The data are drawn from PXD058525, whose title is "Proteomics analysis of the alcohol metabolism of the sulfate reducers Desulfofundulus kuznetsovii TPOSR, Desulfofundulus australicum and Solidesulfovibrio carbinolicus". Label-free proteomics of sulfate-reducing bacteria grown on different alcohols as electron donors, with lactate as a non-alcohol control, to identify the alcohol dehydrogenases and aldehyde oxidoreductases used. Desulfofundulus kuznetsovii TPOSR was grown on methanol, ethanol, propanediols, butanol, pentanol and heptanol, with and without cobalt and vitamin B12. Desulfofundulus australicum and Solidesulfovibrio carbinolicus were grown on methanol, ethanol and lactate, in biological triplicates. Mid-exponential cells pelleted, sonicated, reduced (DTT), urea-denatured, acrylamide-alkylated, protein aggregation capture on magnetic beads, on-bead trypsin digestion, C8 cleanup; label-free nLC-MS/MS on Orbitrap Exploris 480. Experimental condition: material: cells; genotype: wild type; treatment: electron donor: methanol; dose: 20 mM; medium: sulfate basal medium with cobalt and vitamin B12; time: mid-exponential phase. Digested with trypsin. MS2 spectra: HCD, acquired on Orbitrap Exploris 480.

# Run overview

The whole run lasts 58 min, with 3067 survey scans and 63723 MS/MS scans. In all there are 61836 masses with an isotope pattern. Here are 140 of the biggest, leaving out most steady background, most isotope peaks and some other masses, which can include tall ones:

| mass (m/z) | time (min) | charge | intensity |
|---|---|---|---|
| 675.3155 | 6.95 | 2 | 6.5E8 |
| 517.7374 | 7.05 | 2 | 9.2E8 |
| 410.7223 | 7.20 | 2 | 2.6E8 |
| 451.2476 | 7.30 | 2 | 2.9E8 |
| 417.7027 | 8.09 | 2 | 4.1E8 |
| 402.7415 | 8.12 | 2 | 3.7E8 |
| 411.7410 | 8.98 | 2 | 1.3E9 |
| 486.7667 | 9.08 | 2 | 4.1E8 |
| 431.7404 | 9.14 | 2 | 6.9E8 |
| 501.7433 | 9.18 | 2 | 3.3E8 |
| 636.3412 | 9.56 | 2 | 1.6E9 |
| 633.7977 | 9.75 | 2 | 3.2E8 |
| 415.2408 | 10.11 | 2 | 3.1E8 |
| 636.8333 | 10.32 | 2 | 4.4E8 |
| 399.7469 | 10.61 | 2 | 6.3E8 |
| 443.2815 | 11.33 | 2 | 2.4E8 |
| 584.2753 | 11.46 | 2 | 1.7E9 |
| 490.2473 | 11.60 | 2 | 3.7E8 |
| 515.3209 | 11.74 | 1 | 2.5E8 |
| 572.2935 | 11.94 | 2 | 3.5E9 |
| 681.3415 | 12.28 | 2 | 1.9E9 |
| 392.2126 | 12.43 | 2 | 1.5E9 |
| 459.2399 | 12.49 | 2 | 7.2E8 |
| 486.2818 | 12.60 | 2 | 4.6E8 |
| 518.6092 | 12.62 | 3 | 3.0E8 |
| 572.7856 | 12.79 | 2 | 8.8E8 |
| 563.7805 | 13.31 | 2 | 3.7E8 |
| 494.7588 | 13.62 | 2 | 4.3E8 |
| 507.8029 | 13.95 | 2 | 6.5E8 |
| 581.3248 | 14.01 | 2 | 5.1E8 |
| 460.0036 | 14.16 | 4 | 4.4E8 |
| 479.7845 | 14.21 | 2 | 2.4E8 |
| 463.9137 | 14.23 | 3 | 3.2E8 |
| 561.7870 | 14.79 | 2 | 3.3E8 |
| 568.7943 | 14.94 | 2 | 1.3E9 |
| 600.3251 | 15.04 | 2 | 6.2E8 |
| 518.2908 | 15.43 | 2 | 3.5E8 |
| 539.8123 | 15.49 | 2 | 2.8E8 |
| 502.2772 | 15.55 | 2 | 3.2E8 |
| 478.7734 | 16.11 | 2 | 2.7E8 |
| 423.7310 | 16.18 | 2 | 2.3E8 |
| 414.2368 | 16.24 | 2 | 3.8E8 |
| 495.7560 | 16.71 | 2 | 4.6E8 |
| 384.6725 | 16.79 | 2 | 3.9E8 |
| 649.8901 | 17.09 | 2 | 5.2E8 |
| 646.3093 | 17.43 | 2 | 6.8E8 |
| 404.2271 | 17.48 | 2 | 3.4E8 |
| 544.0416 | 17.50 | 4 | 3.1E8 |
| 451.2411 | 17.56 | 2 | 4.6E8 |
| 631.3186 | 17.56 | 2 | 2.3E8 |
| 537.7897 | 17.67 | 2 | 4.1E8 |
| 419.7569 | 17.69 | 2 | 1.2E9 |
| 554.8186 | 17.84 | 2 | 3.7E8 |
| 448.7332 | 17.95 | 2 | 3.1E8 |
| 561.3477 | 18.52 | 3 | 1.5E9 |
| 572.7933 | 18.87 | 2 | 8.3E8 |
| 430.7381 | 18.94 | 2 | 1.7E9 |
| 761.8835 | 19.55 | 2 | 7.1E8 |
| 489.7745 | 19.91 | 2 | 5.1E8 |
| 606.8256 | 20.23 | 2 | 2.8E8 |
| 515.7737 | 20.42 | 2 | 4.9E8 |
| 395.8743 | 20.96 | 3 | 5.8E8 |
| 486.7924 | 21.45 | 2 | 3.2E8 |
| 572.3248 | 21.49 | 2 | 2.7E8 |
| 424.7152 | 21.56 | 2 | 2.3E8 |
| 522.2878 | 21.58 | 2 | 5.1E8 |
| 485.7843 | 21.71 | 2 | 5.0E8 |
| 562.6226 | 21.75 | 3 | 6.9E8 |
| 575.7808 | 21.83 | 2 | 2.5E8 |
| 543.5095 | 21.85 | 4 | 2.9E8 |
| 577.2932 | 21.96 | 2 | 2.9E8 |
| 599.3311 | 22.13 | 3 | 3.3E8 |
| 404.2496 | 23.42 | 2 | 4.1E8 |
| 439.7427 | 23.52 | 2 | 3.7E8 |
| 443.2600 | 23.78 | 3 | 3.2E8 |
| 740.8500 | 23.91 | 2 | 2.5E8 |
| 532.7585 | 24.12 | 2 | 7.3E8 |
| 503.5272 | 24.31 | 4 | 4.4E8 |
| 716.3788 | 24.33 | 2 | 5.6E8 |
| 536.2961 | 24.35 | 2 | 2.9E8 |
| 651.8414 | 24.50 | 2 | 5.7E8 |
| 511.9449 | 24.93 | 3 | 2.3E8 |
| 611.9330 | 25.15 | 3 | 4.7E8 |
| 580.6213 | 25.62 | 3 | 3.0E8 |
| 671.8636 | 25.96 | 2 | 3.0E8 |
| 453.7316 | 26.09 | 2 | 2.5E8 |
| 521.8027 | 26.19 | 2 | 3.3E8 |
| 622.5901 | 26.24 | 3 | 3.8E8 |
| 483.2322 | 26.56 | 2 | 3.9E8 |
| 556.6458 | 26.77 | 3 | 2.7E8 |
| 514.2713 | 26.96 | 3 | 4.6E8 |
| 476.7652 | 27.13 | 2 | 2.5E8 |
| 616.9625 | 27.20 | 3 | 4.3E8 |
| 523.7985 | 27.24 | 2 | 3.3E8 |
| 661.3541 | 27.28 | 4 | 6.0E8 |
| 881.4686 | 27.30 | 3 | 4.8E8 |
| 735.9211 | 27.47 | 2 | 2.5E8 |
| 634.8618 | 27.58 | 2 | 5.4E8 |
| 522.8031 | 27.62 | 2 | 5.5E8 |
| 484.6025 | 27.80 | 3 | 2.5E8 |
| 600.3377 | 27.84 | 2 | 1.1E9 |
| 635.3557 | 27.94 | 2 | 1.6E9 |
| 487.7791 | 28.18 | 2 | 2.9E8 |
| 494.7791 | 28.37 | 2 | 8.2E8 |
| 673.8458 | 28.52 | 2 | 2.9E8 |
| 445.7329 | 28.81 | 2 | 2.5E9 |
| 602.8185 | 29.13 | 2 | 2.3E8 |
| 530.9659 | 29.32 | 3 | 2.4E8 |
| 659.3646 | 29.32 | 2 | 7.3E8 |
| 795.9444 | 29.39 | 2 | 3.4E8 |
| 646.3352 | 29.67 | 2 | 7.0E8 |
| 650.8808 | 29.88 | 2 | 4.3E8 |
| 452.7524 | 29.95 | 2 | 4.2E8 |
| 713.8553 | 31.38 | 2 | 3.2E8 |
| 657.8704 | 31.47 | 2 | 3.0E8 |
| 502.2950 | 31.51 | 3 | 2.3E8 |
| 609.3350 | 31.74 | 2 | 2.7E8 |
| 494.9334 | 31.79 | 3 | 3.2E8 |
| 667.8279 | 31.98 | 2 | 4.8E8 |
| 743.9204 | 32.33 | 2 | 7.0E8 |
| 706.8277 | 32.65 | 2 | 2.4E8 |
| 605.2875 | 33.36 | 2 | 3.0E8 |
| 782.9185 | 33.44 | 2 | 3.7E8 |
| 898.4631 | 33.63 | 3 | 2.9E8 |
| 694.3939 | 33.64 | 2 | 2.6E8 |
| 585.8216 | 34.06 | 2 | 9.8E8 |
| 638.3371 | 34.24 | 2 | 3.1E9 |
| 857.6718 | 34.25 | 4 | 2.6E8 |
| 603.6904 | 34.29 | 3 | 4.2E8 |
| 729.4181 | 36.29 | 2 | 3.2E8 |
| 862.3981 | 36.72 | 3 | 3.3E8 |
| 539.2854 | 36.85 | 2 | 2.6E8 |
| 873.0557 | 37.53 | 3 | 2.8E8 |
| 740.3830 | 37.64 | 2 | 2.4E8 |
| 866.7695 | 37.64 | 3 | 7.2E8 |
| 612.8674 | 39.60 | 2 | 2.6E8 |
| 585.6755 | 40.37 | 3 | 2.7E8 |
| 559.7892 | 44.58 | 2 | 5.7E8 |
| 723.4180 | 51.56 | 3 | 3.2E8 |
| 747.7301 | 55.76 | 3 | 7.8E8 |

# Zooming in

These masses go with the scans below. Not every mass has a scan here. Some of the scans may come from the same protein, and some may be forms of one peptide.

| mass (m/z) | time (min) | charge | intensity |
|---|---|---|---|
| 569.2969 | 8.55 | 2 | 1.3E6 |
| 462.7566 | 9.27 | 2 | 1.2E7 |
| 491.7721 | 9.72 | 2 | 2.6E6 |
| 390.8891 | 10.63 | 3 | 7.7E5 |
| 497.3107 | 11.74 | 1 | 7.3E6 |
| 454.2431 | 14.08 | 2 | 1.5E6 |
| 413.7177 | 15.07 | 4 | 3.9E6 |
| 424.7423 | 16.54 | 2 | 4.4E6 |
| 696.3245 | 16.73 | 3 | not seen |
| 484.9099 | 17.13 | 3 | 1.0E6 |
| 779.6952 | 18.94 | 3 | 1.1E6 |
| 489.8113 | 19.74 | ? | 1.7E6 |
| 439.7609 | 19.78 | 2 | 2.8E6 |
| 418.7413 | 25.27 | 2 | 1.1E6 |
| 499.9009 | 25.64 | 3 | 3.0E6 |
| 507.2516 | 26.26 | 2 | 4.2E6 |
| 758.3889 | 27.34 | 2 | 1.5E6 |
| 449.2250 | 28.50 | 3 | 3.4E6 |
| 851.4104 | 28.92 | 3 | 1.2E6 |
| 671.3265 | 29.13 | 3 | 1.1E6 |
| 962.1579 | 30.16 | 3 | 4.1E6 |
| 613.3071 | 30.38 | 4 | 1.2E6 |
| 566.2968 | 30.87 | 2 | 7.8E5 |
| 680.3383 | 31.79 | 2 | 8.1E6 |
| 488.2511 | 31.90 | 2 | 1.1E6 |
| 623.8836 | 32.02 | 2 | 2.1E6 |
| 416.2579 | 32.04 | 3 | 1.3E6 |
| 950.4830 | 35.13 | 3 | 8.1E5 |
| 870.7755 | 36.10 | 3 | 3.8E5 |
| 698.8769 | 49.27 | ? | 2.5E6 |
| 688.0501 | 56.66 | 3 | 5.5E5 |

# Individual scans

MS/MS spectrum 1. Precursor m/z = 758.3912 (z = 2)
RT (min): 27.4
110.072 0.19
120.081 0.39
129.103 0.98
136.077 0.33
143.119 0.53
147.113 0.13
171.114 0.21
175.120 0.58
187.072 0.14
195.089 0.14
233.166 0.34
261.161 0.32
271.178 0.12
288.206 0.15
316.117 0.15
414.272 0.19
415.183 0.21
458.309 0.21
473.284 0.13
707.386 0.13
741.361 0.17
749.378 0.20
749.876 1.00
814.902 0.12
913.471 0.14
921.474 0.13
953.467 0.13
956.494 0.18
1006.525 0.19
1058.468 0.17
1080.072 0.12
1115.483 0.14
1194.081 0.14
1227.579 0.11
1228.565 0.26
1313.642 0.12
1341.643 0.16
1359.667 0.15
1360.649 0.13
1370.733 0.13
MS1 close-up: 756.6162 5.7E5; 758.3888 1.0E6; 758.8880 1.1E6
Possible sequences:
- RGYPEYYEGILR: 99%
What each peak is: y1 at 175.120; y2 at 288.206; y4 at 458.309; y7 at 913.471; y11 at 1359.667; b8 at 1058.468; b9 at 1115.483; b10 at 1228.565; b11 at 1341.643; y2-NH3 at 271.178; precursor-H2O^2+ at 749.378; precursor-NH3^2+ at 749.876; Imm-Y at 136.077

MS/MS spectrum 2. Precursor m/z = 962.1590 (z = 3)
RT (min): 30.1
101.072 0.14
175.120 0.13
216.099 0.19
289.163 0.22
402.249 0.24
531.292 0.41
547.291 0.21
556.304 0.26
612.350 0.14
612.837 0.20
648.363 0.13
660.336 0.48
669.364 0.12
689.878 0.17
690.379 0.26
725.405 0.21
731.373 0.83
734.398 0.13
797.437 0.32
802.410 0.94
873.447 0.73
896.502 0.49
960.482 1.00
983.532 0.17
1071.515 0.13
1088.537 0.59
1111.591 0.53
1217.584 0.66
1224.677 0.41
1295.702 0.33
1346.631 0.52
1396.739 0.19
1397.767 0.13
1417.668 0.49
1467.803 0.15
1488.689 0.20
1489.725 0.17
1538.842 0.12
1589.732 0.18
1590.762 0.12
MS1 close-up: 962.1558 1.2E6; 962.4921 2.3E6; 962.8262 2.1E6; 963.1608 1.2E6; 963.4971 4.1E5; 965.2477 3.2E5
Possible sequences:
- IREVNGQVSQIATAAEQ(+0.98)QSAAAEEINR: 98%
What each peak is: y1 at 175.120; y2 at 289.163; y3 at 402.249; y4 at 531.292; y5 at 660.336; y6 at 731.373; y7 at 802.410; y8 at 873.447; y9 at 960.482; y10 at 1088.537; y11 at 1217.584; y12 at 1346.631; y13 at 1417.668; y14 at 1488.689; y15 at 1589.732; b5 at 612.350; b6 at 669.364; b7 at 797.437; b8 at 896.502; b9 at 983.532; b10 at 1111.591; b10^2+ at 556.304; b11 at 1224.677; b11^2+ at 612.837; b12 at 1295.702; b12^2+ at 648.363; b14 at 1467.803; b14^2+ at 734.398; b15 at 1538.842; y10-NH3 at 1071.515; b10-H2O^2+ at 547.291; b13-H2O^2+ at 689.878; b13-NH3^2+ at 690.379; b14-H2O^2+ at 725.405; int SQ at 216.099; Imm-Q at 101.072

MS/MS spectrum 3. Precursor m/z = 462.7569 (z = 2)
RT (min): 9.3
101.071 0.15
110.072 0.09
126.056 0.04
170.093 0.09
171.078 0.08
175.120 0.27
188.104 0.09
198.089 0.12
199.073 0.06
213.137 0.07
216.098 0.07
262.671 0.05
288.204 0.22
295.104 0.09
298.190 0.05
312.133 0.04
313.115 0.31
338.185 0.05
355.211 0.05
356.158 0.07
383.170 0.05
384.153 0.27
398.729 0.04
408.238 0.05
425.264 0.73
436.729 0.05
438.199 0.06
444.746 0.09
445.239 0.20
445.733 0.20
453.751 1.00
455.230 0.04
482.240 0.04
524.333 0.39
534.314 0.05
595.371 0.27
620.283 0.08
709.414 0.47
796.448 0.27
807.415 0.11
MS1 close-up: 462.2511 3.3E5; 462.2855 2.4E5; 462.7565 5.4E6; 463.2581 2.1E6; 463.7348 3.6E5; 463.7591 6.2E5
Possible sequences:
- QSNAVHLR: 99%
What each peak is: y1 at 175.120; y2 at 288.204; y3 at 425.264; y4 at 524.333; y4^2+ at 262.671; y5 at 595.371; y5^2+ at 298.190; y6 at 709.414; y6^2+ at 355.211; y7 at 796.448; y7^2+ at 398.729; b2 at 216.098; y3-NH3 at 408.238; b2-H2O at 198.089; b2-NH3 at 199.073; b3-H2O at 312.133; b3-NH3 at 313.115; b4-H2O at 383.170; b4-NH3 at 384.153; b5-H2O at 482.240; b6-NH3 at 620.283; a1 at 101.071; a2 at 188.104; precursor-H2O^2+ at 453.751; Imm-H at 110.072

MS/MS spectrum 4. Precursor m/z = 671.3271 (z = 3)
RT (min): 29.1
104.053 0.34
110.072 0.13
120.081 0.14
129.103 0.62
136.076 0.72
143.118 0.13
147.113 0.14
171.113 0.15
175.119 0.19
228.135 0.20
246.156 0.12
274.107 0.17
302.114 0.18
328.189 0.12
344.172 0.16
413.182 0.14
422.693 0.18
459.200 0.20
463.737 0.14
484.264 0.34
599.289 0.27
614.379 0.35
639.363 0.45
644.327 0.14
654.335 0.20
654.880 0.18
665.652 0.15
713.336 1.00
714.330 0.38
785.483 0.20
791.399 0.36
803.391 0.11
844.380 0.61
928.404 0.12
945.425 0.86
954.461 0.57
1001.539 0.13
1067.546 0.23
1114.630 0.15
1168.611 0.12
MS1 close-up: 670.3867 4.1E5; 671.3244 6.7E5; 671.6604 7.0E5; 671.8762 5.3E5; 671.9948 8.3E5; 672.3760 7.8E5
Possible sequences:
- GDTLKEFYLTMNDTHAR: 99%
What each peak is: y1 at 175.119; y2 at 246.156; y4 at 484.264; y5 at 599.289; y6 at 713.336; y7 at 844.380; y7^2+ at 422.693; y8 at 945.425; b3 at 274.107; b6 at 644.327; b7 at 791.399; b8 at 954.461; b9 at 1067.546; y8-NH3 at 928.404; precursor-NH3^3+ at 665.652; Imm-M at 104.053; Imm-H at 110.072; Imm-F at 120.081; Imm-Y at 136.076

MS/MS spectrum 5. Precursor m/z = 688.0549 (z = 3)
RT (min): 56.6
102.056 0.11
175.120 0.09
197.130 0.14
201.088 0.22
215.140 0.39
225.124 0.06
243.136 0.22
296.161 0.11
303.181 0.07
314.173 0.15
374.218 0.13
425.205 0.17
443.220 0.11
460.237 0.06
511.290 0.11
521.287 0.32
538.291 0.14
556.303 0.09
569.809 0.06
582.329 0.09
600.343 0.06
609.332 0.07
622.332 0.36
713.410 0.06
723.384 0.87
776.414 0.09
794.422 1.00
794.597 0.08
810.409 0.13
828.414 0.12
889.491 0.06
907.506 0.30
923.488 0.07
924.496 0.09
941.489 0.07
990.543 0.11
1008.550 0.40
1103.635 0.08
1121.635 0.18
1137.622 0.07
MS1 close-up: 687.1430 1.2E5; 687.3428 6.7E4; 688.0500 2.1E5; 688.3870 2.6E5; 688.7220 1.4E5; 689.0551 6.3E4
Possible sequences:
- ELAELANSLLTLATTFAQR: 90%
What each peak is: y1 at 175.120; y2 at 303.181; y3 at 374.218; y4 at 521.287; y5 at 622.332; y6 at 723.384; y7 at 794.422; y8 at 907.506; y9 at 1008.550; y10 at 1121.635; b2 at 243.136; b3 at 314.173; b4 at 443.220; b5 at 556.303; b8 at 828.414; y7-H2O at 776.414; y8-H2O at 889.491; y9-H2O at 990.543; y10-H2O at 1103.635; b2-H2O at 225.124; b3-H2O at 296.161; b4-H2O at 425.205; b5-H2O at 538.291; b6-H2O at 609.332; b8-H2O at 810.409; b9-H2O at 923.488; b11-H2O at 1137.622; a1 at 102.056; a2 at 215.140; int AE at 201.088; b9-H2O isotope at 924.496

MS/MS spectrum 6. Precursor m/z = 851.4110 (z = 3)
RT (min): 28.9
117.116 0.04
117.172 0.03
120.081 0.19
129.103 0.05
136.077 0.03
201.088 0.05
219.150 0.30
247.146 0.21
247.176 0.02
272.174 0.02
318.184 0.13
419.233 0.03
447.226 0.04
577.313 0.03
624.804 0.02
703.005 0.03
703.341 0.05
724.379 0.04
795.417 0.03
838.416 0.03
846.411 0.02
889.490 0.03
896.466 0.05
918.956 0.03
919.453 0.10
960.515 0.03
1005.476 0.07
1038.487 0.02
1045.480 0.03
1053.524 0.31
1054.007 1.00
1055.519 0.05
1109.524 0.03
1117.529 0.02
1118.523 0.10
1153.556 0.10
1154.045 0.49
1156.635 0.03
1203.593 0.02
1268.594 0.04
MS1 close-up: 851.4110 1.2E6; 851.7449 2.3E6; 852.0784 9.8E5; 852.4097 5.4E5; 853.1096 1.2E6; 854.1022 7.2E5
Possible sequences:
- FVAEPGDLSRPDEGADTAFYAAPR: 90%
What each peak is: y2 at 272.174; y5 at 577.313; y6 at 724.379; y7 at 795.417; y8 at 896.466; y12 at 1268.594; y17^2+ at 918.956; y22^2+ at 1153.556; b2 at 247.146; b3 at 318.184; b4 at 447.226; y21-NH3^2+ at 1109.524; b10-NH3 at 1055.519; a2 at 219.150; a4 at 419.233; Imm-F at 120.081; Imm-Y at 136.077

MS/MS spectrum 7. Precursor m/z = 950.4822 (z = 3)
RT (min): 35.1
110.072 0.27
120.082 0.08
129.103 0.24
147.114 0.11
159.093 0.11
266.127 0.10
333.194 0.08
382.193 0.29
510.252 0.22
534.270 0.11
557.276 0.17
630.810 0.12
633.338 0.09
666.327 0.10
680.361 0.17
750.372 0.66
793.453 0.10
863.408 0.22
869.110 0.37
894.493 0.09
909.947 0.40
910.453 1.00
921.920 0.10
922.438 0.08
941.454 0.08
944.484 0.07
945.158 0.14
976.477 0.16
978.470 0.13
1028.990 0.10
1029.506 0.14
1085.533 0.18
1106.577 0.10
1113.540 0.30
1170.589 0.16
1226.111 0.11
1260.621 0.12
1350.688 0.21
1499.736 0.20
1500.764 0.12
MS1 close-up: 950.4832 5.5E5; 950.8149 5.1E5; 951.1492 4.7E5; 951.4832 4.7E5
Possible sequences:
- MLHQGLLTINNDPAAFHIDDVNSWK: 99%
What each peak is: y1 at 147.114; y2 at 333.194; y4 at 534.270; y5 at 633.338; y8 at 976.477; y9 at 1113.540; y9^2+ at 557.276; y10^2+ at 630.810; y11^2+ at 666.327; y13 at 1499.736; y13^2+ at 750.372; y16^2+ at 921.920; y17^2+ at 978.470; y18^2+ at 1028.990; y19^2+ at 1085.533; y21^2+ at 1170.589; b3 at 382.193; b4 at 510.252; b6 at 680.361; b8 at 894.493; b12 at 1350.688; y1-H2O at 129.103; y22-NH3^2+ at 1226.111; b14-H2O at 1500.764; precursor-H2O^3+ at 944.484; int HQ at 266.127; Imm-H at 110.072; Imm-F at 120.082; Imm-W at 159.093

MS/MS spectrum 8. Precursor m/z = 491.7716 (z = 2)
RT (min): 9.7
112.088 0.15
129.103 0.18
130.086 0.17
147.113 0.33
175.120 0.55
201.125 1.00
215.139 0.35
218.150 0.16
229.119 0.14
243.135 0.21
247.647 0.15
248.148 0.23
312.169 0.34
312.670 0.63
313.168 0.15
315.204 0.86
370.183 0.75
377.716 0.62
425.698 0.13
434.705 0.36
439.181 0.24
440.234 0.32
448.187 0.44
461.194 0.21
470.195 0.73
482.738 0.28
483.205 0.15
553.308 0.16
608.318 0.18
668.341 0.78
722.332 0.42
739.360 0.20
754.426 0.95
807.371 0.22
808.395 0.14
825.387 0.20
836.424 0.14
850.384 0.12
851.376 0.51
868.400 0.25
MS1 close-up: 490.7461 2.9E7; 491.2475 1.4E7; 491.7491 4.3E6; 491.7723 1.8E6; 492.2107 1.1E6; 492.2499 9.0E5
Possible sequences:
- DLPARDPAK: 99%
What each peak is: y1 at 147.113; y2 at 218.150; y3 at 315.204; y7 at 754.426; y7^2+ at 377.716; b2 at 229.119; b5 at 553.308; b6 at 668.341; b8 at 836.424; y1-H2O at 129.103; y1-NH3 at 130.086; a2 at 201.125; int PARDPA at 608.318; Imm-R-NH3 at 112.088

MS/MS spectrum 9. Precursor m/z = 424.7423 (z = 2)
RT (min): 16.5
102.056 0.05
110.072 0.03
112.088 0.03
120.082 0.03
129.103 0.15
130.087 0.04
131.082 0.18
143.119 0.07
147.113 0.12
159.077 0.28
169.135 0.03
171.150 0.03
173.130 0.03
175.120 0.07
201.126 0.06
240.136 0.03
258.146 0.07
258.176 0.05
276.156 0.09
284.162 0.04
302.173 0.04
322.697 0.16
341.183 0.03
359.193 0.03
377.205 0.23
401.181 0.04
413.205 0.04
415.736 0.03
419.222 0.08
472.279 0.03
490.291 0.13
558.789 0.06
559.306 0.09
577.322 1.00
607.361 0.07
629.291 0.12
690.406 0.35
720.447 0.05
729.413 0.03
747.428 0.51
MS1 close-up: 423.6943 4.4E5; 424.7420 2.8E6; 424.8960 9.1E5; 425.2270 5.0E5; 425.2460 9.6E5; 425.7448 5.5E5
Possible sequences:
- TGISLTEK: 99%
What each peak is: y1 at 147.113; y2 at 276.156; y3 at 377.205; y4 at 490.291; y5 at 577.322; y6 at 690.406; y7 at 747.428; b2 at 159.077; b4 at 359.193; b5 at 472.279; y1-H2O at 129.103; y1-NH3 at 130.087; y2-H2O at 258.146; y5-H2O at 559.306; y7-H2O at 729.413; b4-H2O at 341.183; a2 at 131.082; precursor-H2O^2+ at 415.736; int IS-CO at 173.130; int IS at 201.126; int SLT-H2O at 284.162; int SLT at 302.173; Imm-E at 102.056

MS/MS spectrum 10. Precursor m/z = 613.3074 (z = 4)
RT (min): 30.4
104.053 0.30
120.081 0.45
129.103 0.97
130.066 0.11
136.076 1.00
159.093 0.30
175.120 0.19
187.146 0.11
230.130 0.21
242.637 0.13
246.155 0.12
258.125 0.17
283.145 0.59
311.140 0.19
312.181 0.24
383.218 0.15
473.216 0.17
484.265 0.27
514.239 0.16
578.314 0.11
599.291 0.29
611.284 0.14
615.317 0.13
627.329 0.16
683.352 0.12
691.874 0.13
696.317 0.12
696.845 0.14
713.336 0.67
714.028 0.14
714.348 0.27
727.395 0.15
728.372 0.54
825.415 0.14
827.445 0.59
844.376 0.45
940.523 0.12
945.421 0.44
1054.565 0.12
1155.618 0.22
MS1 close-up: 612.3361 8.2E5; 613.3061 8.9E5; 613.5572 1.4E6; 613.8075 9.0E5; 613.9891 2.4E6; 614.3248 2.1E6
Compared with scan 4, the neutral mass is about 438.24 Da heavier. Shared peaks include that scan's y1, y2, y4, y5, y6, y7 and y8.
Possible sequences:
- YFKGDTLKEFYLTMNDTHAR: 99%
What each peak is: y1 at 175.120; y2 at 246.155; y3 at 383.218; y4 at 484.265; y4^2+ at 242.637; y5 at 599.291; y6 at 713.336; y7 at 844.376; y8 at 945.421; y8^2+ at 473.216; y18^3+ at 714.028; b2 at 311.140; b5 at 611.284; b7 at 825.415; b10^2+ at 615.317; b11^2+ at 696.845; y6-NH3 at 696.317; a2 at 283.145; Imm-M at 104.053; Imm-F at 120.081; Imm-Y at 136.076
Probably mixed in: WAEAAGVTNIVTLSDHR, charge 3, m/z 613.99; its peaks: b2 at 258.125; y2 at 312.181; y4 at 514.239; y6 at 728.372; y7 at 827.445; y8 at 940.523; y9 at 1054.565; y10 at 1155.618

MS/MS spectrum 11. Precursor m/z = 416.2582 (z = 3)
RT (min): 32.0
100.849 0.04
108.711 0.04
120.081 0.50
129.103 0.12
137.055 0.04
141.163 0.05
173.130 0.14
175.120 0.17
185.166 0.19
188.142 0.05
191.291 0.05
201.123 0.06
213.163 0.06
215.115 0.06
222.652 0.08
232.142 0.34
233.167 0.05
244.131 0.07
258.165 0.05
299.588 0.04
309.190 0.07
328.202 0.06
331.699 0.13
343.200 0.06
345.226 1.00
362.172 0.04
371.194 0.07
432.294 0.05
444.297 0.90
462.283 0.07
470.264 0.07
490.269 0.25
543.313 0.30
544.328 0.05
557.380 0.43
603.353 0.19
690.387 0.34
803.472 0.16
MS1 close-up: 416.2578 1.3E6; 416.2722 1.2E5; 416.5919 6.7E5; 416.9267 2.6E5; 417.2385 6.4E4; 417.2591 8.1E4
Possible sequences:
- TVKDVFLVLGR: 99%
What each peak is: y1 at 175.120; y2 at 232.142; y3 at 345.226; y4 at 444.297; y4^2+ at 222.652; y5 at 557.380; b2 at 201.123; b5 at 543.313; b6 at 690.387; b7 at 803.472; y2-NH3 at 215.115; y3-NH3 at 328.202; a2 at 173.130; int LV-CO at 185.166; int LV at 213.163; int KD at 244.131; int VKD at 343.200; int DVF at 362.172; int KDVF at 490.269; Imm-F at 120.081

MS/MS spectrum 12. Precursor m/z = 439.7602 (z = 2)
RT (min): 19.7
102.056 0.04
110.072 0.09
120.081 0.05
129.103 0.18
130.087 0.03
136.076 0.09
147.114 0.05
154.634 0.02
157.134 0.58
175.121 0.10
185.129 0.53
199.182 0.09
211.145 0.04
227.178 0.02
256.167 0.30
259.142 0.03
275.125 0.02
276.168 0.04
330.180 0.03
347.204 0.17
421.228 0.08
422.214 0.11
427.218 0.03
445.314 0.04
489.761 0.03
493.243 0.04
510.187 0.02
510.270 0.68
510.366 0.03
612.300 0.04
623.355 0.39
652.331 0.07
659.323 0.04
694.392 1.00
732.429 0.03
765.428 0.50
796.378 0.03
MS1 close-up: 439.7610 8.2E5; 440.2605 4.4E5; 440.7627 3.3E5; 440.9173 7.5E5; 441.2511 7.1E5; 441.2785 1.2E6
Possible sequences:
- LAALYATR: 99%
What each peak is: y1 at 175.121; y2 at 276.168; y3 at 347.204; y4 at 510.270; y5 at 623.355; y6 at 694.392; y7 at 765.428; b2 at 185.129; b3 at 256.167; y2-NH3 at 259.142; y3-NH3 at 330.180; y4-NH3 at 493.243; a2 at 157.134; Imm-Y at 136.076

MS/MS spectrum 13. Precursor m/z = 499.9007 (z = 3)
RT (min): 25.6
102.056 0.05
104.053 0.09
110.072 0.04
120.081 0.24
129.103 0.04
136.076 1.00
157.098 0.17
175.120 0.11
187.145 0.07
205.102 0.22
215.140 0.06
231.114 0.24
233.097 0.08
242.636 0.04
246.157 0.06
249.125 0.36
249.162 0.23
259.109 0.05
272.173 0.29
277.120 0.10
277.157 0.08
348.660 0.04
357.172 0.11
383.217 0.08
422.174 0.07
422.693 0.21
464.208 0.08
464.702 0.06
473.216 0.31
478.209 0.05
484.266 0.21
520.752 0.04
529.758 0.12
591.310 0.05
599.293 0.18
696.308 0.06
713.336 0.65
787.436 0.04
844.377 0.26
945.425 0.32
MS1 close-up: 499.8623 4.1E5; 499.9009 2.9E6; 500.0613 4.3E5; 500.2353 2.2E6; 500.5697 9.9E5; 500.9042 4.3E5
Relative to scan 4, this peptide measures about 514.28 Da lighter. Recurring here: that scan's y1, y2, y4, y5, y6, y7, y7^2+ and y8. Moved by the same mass: that scan's b7 to 277.120 (b2 here).
Possible sequences:
- EFYLTMNDTHAR: 99%
What each peak is: y1 at 175.120; y2 at 246.157; y3 at 383.217; y4 at 484.266; y4^2+ at 242.636; y5 at 599.293; y6 at 713.336; y6^2+ at 357.172; y7 at 844.377; y7^2+ at 422.693; y8 at 945.425; y8^2+ at 473.216; y9^2+ at 529.758; b2 at 277.120; y6-NH3 at 696.308; y6-NH3^2+ at 348.660; y8-H2O^2+ at 464.208; y8-NH3^2+ at 464.702; y9-H2O^2+ at 520.752; b2-H2O at 259.109; b3-H2O at 422.174; a1 at 102.056; a2 at 249.125; int LT-CO at 187.145; int TM-CO at 205.102; int LT at 215.140; int TM at 233.097; int YL-CO at 249.162; int YL at 277.157; Imm-M at 104.053; Imm-H at 110.072; Imm-F at 120.081; Imm-Y at 136.076

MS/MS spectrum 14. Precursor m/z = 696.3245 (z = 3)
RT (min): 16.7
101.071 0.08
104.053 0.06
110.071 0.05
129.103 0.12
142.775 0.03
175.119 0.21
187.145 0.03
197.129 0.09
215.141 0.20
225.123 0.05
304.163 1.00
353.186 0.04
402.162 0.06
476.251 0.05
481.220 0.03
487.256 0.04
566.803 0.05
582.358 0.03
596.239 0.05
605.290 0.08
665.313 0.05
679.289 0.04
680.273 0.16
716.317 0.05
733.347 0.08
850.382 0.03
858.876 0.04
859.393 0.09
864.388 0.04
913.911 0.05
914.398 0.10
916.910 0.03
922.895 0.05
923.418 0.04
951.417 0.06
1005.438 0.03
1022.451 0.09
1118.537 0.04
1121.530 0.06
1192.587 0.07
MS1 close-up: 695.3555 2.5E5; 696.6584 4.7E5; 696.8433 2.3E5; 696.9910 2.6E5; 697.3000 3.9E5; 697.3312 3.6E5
Possible sequences:
- EIQDGSQHAVASMQETEAR: 99%
What each peak is: y1 at 175.119; y4 at 476.251; y5 at 605.290; y6 at 733.347; y7 at 864.388; y8 at 951.417; y9 at 1022.451; y10 at 1121.530; y12^2+ at 665.313; y16^2+ at 858.876; y6-NH3 at 716.317; y9-NH3 at 1005.438; y16-NH3^2+ at 850.382; y17-H2O^2+ at 913.911; y17-NH3^2+ at 914.398; b2-H2O at 225.123; b3-H2O at 353.186; b11-H2O at 1118.537; a2 at 215.141; Imm-Q at 101.071; Imm-M at 104.053; Imm-H at 110.071

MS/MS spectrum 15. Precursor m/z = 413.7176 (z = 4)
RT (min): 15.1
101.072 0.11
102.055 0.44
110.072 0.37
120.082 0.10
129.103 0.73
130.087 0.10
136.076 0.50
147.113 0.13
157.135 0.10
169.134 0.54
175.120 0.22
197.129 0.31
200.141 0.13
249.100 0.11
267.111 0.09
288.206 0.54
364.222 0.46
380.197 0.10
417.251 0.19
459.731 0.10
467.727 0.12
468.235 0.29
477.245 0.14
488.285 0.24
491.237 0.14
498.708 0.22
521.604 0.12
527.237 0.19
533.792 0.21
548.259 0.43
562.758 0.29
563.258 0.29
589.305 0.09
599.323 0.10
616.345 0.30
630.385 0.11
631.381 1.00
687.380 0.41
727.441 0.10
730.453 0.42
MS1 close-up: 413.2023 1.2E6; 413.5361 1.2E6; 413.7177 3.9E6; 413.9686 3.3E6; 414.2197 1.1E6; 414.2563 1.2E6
Possible sequences:
- AKQEELEHAQAELR: 99%
What each peak is: y1 at 175.120; y2 at 288.206; y3 at 417.251; y4 at 488.285; y5 at 616.345; y6 at 687.380; y8^2+ at 477.245; y9^2+ at 533.792; b2 at 200.141; y5-NH3 at 599.323; y8-H2O^2+ at 468.235; y10-H2O^2+ at 589.305; int LEH at 380.197; Imm-Q at 101.072; Imm-E at 102.055; Imm-H at 110.072

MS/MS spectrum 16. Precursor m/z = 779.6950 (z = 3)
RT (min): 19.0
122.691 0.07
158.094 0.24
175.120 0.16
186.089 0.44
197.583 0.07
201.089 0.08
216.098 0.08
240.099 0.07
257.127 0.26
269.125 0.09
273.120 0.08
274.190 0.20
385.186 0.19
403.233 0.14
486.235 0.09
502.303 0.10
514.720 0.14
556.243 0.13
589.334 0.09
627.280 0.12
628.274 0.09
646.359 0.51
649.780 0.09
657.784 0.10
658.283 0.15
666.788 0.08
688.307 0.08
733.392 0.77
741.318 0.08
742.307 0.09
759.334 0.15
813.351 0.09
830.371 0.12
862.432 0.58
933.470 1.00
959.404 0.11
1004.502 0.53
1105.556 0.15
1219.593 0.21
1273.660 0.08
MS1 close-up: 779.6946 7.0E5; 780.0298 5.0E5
Possible sequences:
- NAAQTSDAAESANTAAESGSVEVR selected as M+1: 98%
What each peak is: y1 at 175.120; y2 at 274.190; y3 at 403.233; y4 at 502.303; y5 at 589.334; y6 at 646.359; y7 at 733.392; y8 at 862.432; y9 at 933.470; y10 at 1004.502; y11 at 1105.556; y12 at 1219.593; b2 at 186.089; b3 at 257.127; b4 at 385.186; b5 at 486.235; b8 at 759.334; b9 at 830.371; b10 at 959.404; b3-NH3 at 240.099; b6-NH3 at 556.243; b8-H2O at 741.318; b8-NH3 at 742.307; b9-NH3 at 813.351; a2 at 158.094; int AE at 201.089; int NT at 216.098; int SAN at 273.120

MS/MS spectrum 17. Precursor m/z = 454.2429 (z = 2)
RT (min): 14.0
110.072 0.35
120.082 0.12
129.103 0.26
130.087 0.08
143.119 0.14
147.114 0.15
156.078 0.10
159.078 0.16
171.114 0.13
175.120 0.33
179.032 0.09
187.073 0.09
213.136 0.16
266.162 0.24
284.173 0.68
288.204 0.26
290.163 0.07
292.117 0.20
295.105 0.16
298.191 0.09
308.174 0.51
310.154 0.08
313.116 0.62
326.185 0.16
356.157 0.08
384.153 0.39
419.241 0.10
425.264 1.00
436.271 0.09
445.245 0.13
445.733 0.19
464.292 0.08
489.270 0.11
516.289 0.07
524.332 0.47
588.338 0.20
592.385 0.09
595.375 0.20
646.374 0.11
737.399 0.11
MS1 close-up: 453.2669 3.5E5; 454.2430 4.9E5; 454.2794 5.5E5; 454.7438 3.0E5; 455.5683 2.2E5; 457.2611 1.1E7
Compared with scan 3, the neutral mass is about 17.03 Da lighter. Recurring here: scan 3's y1, y2, y3, y4, y5 and y5^2+.
Possible sequences:
- (-17.03)-QSNAVHLR: 99%
What each peak is: y1 at 175.120; y2 at 288.204; y3 at 425.264; y4 at 524.332; y5 at 595.375; y5^2+ at 298.191; b3 at 313.116; b4 at 384.153; b3-H2O at 295.105; a4 at 356.157; precursor-H2O^2+ at 445.245; precursor-NH3^2+ at 445.733; int AV-CO at 143.119; int AV at 171.114; int AVH at 308.174; Imm-H at 110.072

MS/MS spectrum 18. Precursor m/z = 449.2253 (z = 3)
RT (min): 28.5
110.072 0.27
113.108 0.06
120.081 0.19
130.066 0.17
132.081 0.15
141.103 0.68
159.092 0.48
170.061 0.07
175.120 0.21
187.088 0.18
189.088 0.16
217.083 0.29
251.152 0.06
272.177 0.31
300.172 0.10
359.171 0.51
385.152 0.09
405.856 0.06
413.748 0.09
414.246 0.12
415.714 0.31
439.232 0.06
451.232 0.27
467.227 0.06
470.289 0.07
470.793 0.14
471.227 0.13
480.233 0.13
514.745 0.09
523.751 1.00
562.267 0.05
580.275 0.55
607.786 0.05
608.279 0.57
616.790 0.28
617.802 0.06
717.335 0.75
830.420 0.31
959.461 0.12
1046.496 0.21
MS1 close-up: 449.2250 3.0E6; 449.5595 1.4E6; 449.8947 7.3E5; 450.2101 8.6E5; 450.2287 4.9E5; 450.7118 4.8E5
Possible sequences:
- LWSELHEFER: 99%
What each peak is: y1 at 175.120; y3 at 451.232; y4 at 580.275; y5 at 717.335; y5^2+ at 359.171; y6 at 830.420; y6^2+ at 415.714; y7 at 959.461; y7^2+ at 480.233; y8 at 1046.496; y8^2+ at 523.751; y9^2+ at 616.790; b2 at 300.172; y4-H2O at 562.267; y7-H2O^2+ at 471.227; y8-H2O^2+ at 514.745; y9-H2O^2+ at 607.786; y9-NH3^2+ at 608.279; a2 at 272.177; int SE-CO at 189.088; int SE at 217.083; int LH at 251.152; int SELH at 467.227; Imm-H at 110.072; Imm-F at 120.081; Imm-W at 159.092

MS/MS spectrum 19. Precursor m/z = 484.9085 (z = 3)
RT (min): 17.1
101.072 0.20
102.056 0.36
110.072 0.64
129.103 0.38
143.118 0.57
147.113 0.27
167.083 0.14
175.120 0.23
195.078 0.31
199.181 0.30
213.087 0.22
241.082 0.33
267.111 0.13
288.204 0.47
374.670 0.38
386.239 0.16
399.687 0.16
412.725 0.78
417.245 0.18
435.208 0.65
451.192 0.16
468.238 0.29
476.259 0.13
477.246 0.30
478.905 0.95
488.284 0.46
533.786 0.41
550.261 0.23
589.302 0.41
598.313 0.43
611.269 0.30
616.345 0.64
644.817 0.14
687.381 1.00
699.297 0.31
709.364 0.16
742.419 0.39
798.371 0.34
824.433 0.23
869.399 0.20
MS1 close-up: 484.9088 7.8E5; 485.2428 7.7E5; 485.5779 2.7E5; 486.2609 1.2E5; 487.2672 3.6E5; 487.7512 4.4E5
Against scan 15, the neutral mass is about 199.14 Da lighter. The peaks in common include scan 15's y1, y2, y3, y4, y5, y6, y8^2+ and y9^2+.
Possible sequences:
- QEELEHAQAELR: 99%
What each peak is: y1 at 175.120; y2 at 288.204; y3 at 417.245; y4 at 488.284; y5 at 616.345; y6 at 687.381; y7 at 824.433; y7^2+ at 412.725; y8^2+ at 477.246; y9^2+ at 533.786; y10^2+ at 598.313; y8-H2O^2+ at 468.238; y10-H2O^2+ at 589.302; b2-NH3 at 241.082; b5-H2O at 611.269; b6-H2O^2+ at 374.670; a1 at 101.072; precursor-H2O^3+ at 478.905; int EH at 267.111; Imm-E at 102.056; Imm-H at 110.072

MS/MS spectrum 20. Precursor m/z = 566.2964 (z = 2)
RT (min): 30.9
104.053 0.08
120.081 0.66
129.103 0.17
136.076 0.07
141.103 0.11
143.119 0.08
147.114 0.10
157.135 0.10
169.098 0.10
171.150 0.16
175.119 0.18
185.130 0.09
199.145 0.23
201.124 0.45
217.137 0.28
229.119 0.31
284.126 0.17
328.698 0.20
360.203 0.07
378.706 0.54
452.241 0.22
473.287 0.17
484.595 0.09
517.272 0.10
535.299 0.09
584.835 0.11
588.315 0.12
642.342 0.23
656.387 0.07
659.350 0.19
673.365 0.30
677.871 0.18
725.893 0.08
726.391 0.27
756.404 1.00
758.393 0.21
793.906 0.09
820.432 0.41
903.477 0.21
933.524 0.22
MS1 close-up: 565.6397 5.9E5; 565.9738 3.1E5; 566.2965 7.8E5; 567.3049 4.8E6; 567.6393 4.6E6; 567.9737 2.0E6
Possible sequences:
- DIFPADLGQR: 99%
What each peak is: y1 at 175.119; y3 at 360.203; y4 at 473.287; y5 at 588.315; y6 at 659.350; y7 at 756.404; y7^2+ at 378.706; y8 at 903.477; y8^2+ at 452.241; b2 at 229.119; a2 at 201.124; int PA-CO at 141.103; int PA at 169.098; int PAD at 284.126; Imm-F at 120.081
Probably mixed in: VVIFGVVNER, charge 2, m/z 566.34; its peaks: b2 at 199.145; y4 at 517.272; y6 at 673.365; y7 at 820.432; y8 at 933.524

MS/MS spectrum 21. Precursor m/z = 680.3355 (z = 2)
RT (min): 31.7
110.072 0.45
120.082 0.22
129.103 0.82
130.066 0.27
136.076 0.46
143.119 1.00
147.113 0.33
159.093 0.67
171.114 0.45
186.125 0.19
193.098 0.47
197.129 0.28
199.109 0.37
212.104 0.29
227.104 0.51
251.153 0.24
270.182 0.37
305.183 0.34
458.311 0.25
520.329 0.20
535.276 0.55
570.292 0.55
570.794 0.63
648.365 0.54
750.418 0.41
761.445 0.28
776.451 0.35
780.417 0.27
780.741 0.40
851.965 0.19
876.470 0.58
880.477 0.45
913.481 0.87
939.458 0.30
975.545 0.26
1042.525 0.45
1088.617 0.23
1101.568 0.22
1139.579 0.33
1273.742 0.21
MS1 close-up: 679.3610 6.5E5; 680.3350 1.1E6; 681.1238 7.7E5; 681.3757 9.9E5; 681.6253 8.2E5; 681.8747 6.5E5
Possible sequences:
- GYPEYYEGILR: 99%
What each peak is: y4 at 458.311; y6 at 750.418; y7 at 913.481; y8 at 1042.525; y9 at 1139.579; y9^2+ at 570.292; a2 at 193.098; Imm-Y at 136.076; y9^2+ isotope at 570.794
Probably mixed in: GIVIHGAQWGDEGKGKIVDLLTESAK, charge 4, m/z 681.13; its peaks: y1 at 147.113; b2 at 171.114; b3 at 270.182; y3 at 305.183; b5 at 520.329; y5 at 535.276; y7 at 761.445; y8 at 876.470; y9 at 975.545; y12 at 1273.742

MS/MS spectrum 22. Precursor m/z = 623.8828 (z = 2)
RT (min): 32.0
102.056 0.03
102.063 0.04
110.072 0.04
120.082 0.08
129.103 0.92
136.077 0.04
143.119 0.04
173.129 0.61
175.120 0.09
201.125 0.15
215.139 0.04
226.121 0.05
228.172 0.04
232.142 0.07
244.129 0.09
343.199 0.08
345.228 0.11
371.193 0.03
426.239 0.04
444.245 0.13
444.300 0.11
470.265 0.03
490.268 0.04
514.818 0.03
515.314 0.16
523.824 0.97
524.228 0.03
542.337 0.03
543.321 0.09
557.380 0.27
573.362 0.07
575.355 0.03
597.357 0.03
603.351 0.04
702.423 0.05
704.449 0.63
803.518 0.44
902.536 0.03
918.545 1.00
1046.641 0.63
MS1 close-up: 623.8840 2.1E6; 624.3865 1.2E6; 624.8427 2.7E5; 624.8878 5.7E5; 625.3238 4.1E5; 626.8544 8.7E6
The same neutral mass as scan 11, at another charge and at about the same time. Recurring here: scan 11's b2, b5, y1, y2, y3, y4 and y5.
Possible sequences:
- TVKDVFLVLGR: 99%
What each peak is: y1 at 175.120; y2 at 232.142; y3 at 345.228; y4 at 444.300; y5 at 557.380; y6 at 704.449; y7 at 803.518; y8 at 918.545; y9 at 1046.641; y9^2+ at 523.824; y10^2+ at 573.362; b2 at 201.125; b4 at 444.245; b5 at 543.321; b8 at 902.536; y9-H2O^2+ at 514.818; y9-NH3^2+ at 515.314; b4-H2O at 426.239; a2 at 173.129; int VK at 228.172; int KD at 244.129; int VKD at 343.199; int KDVF at 490.268; Imm-F at 120.082

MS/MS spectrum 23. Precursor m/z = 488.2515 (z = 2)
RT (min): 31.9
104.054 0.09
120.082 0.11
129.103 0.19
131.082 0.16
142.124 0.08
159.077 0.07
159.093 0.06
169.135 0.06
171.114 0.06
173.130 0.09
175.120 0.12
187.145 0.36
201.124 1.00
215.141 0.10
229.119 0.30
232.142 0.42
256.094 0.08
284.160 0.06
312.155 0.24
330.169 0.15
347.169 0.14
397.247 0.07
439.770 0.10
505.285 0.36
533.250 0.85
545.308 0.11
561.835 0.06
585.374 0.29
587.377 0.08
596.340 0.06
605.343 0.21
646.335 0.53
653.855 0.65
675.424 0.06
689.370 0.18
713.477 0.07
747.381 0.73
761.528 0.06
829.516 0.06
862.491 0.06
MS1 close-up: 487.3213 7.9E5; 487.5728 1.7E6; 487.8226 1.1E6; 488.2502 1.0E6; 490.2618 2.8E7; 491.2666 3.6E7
Possible sequences:
- DLTLWDGR: 99%
What each peak is: y1 at 175.120; y2 at 232.142; y3 at 347.169; y4 at 533.250; y5 at 646.335; y6 at 747.381; b2 at 229.119; b3 at 330.169; b3-H2O at 312.155; a2 at 201.124; int LT-CO at 187.145; int LT at 215.141; Imm-W at 159.093

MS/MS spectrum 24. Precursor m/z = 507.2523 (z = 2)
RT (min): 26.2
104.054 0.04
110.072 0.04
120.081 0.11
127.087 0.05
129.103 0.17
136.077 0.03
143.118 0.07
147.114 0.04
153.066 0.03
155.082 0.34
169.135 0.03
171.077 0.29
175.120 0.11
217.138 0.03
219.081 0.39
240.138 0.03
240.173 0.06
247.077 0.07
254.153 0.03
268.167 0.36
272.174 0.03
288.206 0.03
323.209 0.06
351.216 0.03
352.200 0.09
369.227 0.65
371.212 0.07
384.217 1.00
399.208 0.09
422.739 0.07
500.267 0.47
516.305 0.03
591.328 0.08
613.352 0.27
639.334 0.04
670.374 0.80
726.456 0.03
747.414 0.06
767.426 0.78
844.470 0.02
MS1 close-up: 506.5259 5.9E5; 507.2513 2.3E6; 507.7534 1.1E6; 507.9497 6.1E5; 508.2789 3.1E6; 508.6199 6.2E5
Possible sequences:
- DMPGLMPPR: 99%
What each peak is: y1 at 175.120; y2 at 272.174; y3 at 369.227; y4 at 500.267; y5 at 613.352; y6 at 670.374; y7 at 767.426; y7^2+ at 384.217; b2 at 247.077; y3-H2O at 351.216; y3-NH3 at 352.200; a2 at 219.081; int PG-CO at 127.087; int PG at 155.082; int PGL at 268.167; int MPGL at 399.208; Imm-M at 104.054

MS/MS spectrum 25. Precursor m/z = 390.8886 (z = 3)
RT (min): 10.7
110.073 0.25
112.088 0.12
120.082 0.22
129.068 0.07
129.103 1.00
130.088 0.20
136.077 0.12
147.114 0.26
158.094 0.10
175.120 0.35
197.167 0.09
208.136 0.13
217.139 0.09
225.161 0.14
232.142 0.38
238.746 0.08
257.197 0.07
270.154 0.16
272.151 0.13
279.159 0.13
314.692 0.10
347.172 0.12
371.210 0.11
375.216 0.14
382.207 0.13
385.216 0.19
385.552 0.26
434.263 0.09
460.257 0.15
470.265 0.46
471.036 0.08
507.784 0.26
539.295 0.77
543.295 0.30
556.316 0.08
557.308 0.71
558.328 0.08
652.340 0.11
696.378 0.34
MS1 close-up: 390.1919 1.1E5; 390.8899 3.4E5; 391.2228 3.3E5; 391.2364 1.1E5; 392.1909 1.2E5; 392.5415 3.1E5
Possible sequences:
- RFAPRPVDGR: 99%
What each peak is: y1 at 175.120; y2 at 232.142; y3 at 347.172; y5 at 543.295; y5^2+ at 272.151; y9^2+ at 507.784; b3 at 375.216; b5^2+ at 314.692; b8^2+ at 470.265; y1-NH3 at 158.094; precursor-NH3^3+ at 385.216; Imm-R-NH3 at 112.088; Imm-F at 120.082; precursor-NH3^3+ isotope at 385.552

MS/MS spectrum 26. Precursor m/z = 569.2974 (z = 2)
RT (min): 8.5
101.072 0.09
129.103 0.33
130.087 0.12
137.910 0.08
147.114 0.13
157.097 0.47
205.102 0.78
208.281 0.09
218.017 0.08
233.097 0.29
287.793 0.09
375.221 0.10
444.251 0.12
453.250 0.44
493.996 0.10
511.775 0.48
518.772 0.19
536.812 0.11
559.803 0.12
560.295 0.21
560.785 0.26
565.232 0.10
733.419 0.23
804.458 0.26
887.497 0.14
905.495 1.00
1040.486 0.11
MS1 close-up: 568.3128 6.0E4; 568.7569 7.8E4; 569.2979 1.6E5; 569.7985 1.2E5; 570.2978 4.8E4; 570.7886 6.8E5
Possible sequences:
- TMTATKEVEK: 99%
What each peak is: y1 at 147.114; y3 at 375.221; y6 at 733.419; y7 at 804.458; y8 at 905.495; y8^2+ at 453.250; y9^2+ at 518.772; b2 at 233.097; y1-H2O at 129.103; y1-NH3 at 130.087; y8-H2O at 887.497; y8-H2O^2+ at 444.251; a2 at 205.102; precursor-H2O^2+ at 560.295; precursor-NH3^2+ at 560.785

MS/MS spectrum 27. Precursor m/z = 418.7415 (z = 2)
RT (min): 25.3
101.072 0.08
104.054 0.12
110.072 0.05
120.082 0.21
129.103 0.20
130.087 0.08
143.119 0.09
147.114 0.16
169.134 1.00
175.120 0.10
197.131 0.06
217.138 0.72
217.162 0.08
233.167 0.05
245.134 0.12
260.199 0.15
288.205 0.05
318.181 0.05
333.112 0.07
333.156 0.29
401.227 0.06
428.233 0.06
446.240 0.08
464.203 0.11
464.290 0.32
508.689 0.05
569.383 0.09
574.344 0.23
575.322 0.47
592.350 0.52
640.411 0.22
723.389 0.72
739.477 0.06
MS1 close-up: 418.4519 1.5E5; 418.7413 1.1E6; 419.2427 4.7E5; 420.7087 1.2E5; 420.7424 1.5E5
Possible sequences:
- LMQGFIK: 90%
What each peak is: y1 at 147.114; y2 at 260.199; y4 at 464.290; y5 at 592.350; y6 at 723.389; b2 at 245.134; y1-H2O at 129.103; y1-NH3 at 130.087; y5-NH3 at 575.322; a2 at 217.138; int QGF at 333.156; int QGFI at 446.240; int MQGF at 464.203; Imm-Q at 101.072; Imm-M at 104.054; Imm-F at 120.082

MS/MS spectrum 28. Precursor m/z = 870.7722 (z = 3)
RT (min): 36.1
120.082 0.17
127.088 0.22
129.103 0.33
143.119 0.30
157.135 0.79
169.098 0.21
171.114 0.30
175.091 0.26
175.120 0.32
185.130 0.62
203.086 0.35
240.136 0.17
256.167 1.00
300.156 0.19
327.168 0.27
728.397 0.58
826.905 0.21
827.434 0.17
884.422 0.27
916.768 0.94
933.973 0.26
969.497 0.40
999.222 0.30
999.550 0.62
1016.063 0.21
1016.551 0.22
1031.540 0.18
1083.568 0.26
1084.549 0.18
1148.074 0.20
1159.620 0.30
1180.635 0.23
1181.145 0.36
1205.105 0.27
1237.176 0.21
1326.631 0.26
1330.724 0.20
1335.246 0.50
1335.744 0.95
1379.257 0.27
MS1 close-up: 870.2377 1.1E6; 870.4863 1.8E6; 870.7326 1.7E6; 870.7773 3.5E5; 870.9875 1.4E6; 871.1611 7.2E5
Possible sequences: unidentified

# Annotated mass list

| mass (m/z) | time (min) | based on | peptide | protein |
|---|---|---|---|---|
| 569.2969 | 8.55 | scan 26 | TMTATKEVEK | Chemotaxis protein (A0A4P6HL56) |
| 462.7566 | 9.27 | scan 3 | QSNAVHLR | Chemotaxis protein (A0A4P6HL56) |
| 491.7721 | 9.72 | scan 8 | DLPARDPAK | Methyltransferase type 11 (A0A4P6HGL2) |
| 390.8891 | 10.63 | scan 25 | RFAPRPVDGR | Methyltransferase type 11 (A0A4P6HGL2) |
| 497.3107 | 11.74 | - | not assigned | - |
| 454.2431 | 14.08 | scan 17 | (-17.03)-QSNAVHLR | Chemotaxis protein (A0A4P6HL56) |
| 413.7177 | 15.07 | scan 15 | AKQEELEHAQAELR | Chemotaxis protein (A0A4P6HL56) |
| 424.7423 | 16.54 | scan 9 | TGISLTEK | Chemotaxis protein (A0A4P6HL56) |
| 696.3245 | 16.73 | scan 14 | EIQDGSQHAVASMQETEAR | Chemotaxis protein (A0A4P6HL56) |
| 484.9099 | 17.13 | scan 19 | QEELEHAQAELR | Chemotaxis protein (A0A4P6HL56) |
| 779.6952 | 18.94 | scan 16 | NAAQTSDAAESANTAAESGSVEVR selected as M+1 | Chemotaxis protein (A0A4P6HL56) |
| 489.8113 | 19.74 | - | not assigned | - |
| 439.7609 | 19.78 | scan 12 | LAALYATR | Methyltransferase type 11 (A0A4P6HGL2) |
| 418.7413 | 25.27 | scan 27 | LMQGFIK | Chemotaxis protein (A0A4P6HL56) |
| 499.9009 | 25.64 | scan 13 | EFYLTMNDTHAR | Chemotaxis protein (A0A4P6HL56) |
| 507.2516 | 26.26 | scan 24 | DMPGLMPPR | Chemotaxis protein (A0A4P6HL56) |
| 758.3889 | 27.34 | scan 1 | RGYPEYYEGILR | Chemotaxis protein (A0A4P6HL56) |
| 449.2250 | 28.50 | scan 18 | LWSELHEFER | Methyltransferase type 11 (A0A4P6HGL2) |
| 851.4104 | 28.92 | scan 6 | FVAEPGDLSRPDEGADTAFYAAPR | Methyltransferase type 11 (A0A4P6HGL2) |
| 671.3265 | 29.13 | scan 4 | GDTLKEFYLTMNDTHAR | Chemotaxis protein (A0A4P6HL56) |
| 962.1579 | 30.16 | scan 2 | IREVNGQVSQIATAAEQ(+0.98)QSAAAEEINR | Chemotaxis protein (A0A4P6HL56) |
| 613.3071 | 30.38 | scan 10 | YFKGDTLKEFYLTMNDTHAR | Chemotaxis protein (A0A4P6HL56) |
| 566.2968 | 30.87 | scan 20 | DIFPADLGQR | Methyltransferase type 11 (A0A4P6HGL2) |
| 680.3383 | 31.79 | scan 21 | GYPEYYEGILR | Chemotaxis protein (A0A4P6HL56) |
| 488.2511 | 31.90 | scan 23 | DLTLWDGR | Chemotaxis protein (A0A4P6HL56) |
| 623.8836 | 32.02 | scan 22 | TVKDVFLVLGR | Chemotaxis protein (A0A4P6HL56) |
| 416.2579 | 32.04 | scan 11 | TVKDVFLVLGR | Chemotaxis protein (A0A4P6HL56) |
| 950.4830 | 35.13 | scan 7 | MLHQGLLTINNDPAAFHIDDVNSWK | Chemotaxis protein (A0A4P6HL56) |
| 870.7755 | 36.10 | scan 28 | not assigned | - |
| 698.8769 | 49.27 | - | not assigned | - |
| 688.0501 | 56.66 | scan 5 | ELAELANSLLTLATTFAQR | Chemotaxis protein (A0A4P6HL56) |

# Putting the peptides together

- Scans 1, 2, 3, 4, 5, 7, 9, 10, 11, 13, 14, 15, 16, 17, 19, 21, 22, 23, 24, 26 and 27: 19 peptides of Chemotaxis protein (C3Y92_11830, A0A4P6HL56, Solidesulfovibrio carbinolicus). These scans cover residues 61-85, 159-166, 179-186, 219-232, 290-313, 392-401, 405-423, 445-471, 496-522, 535-541, 586-596, 609-628, 632-640 and 658-669 of its 709 residues.
- Scans 6, 8, 12, 18, 20 and 25: 6 peptides of Methyltransferase type 11 (C3Y92_03095, A0A4P6HGL2, Solidesulfovibrio carbinolicus). These scans cover residues 38-47, 66-74, 82-91, 187-210, 223-230 and 342-351 of its 406 residues.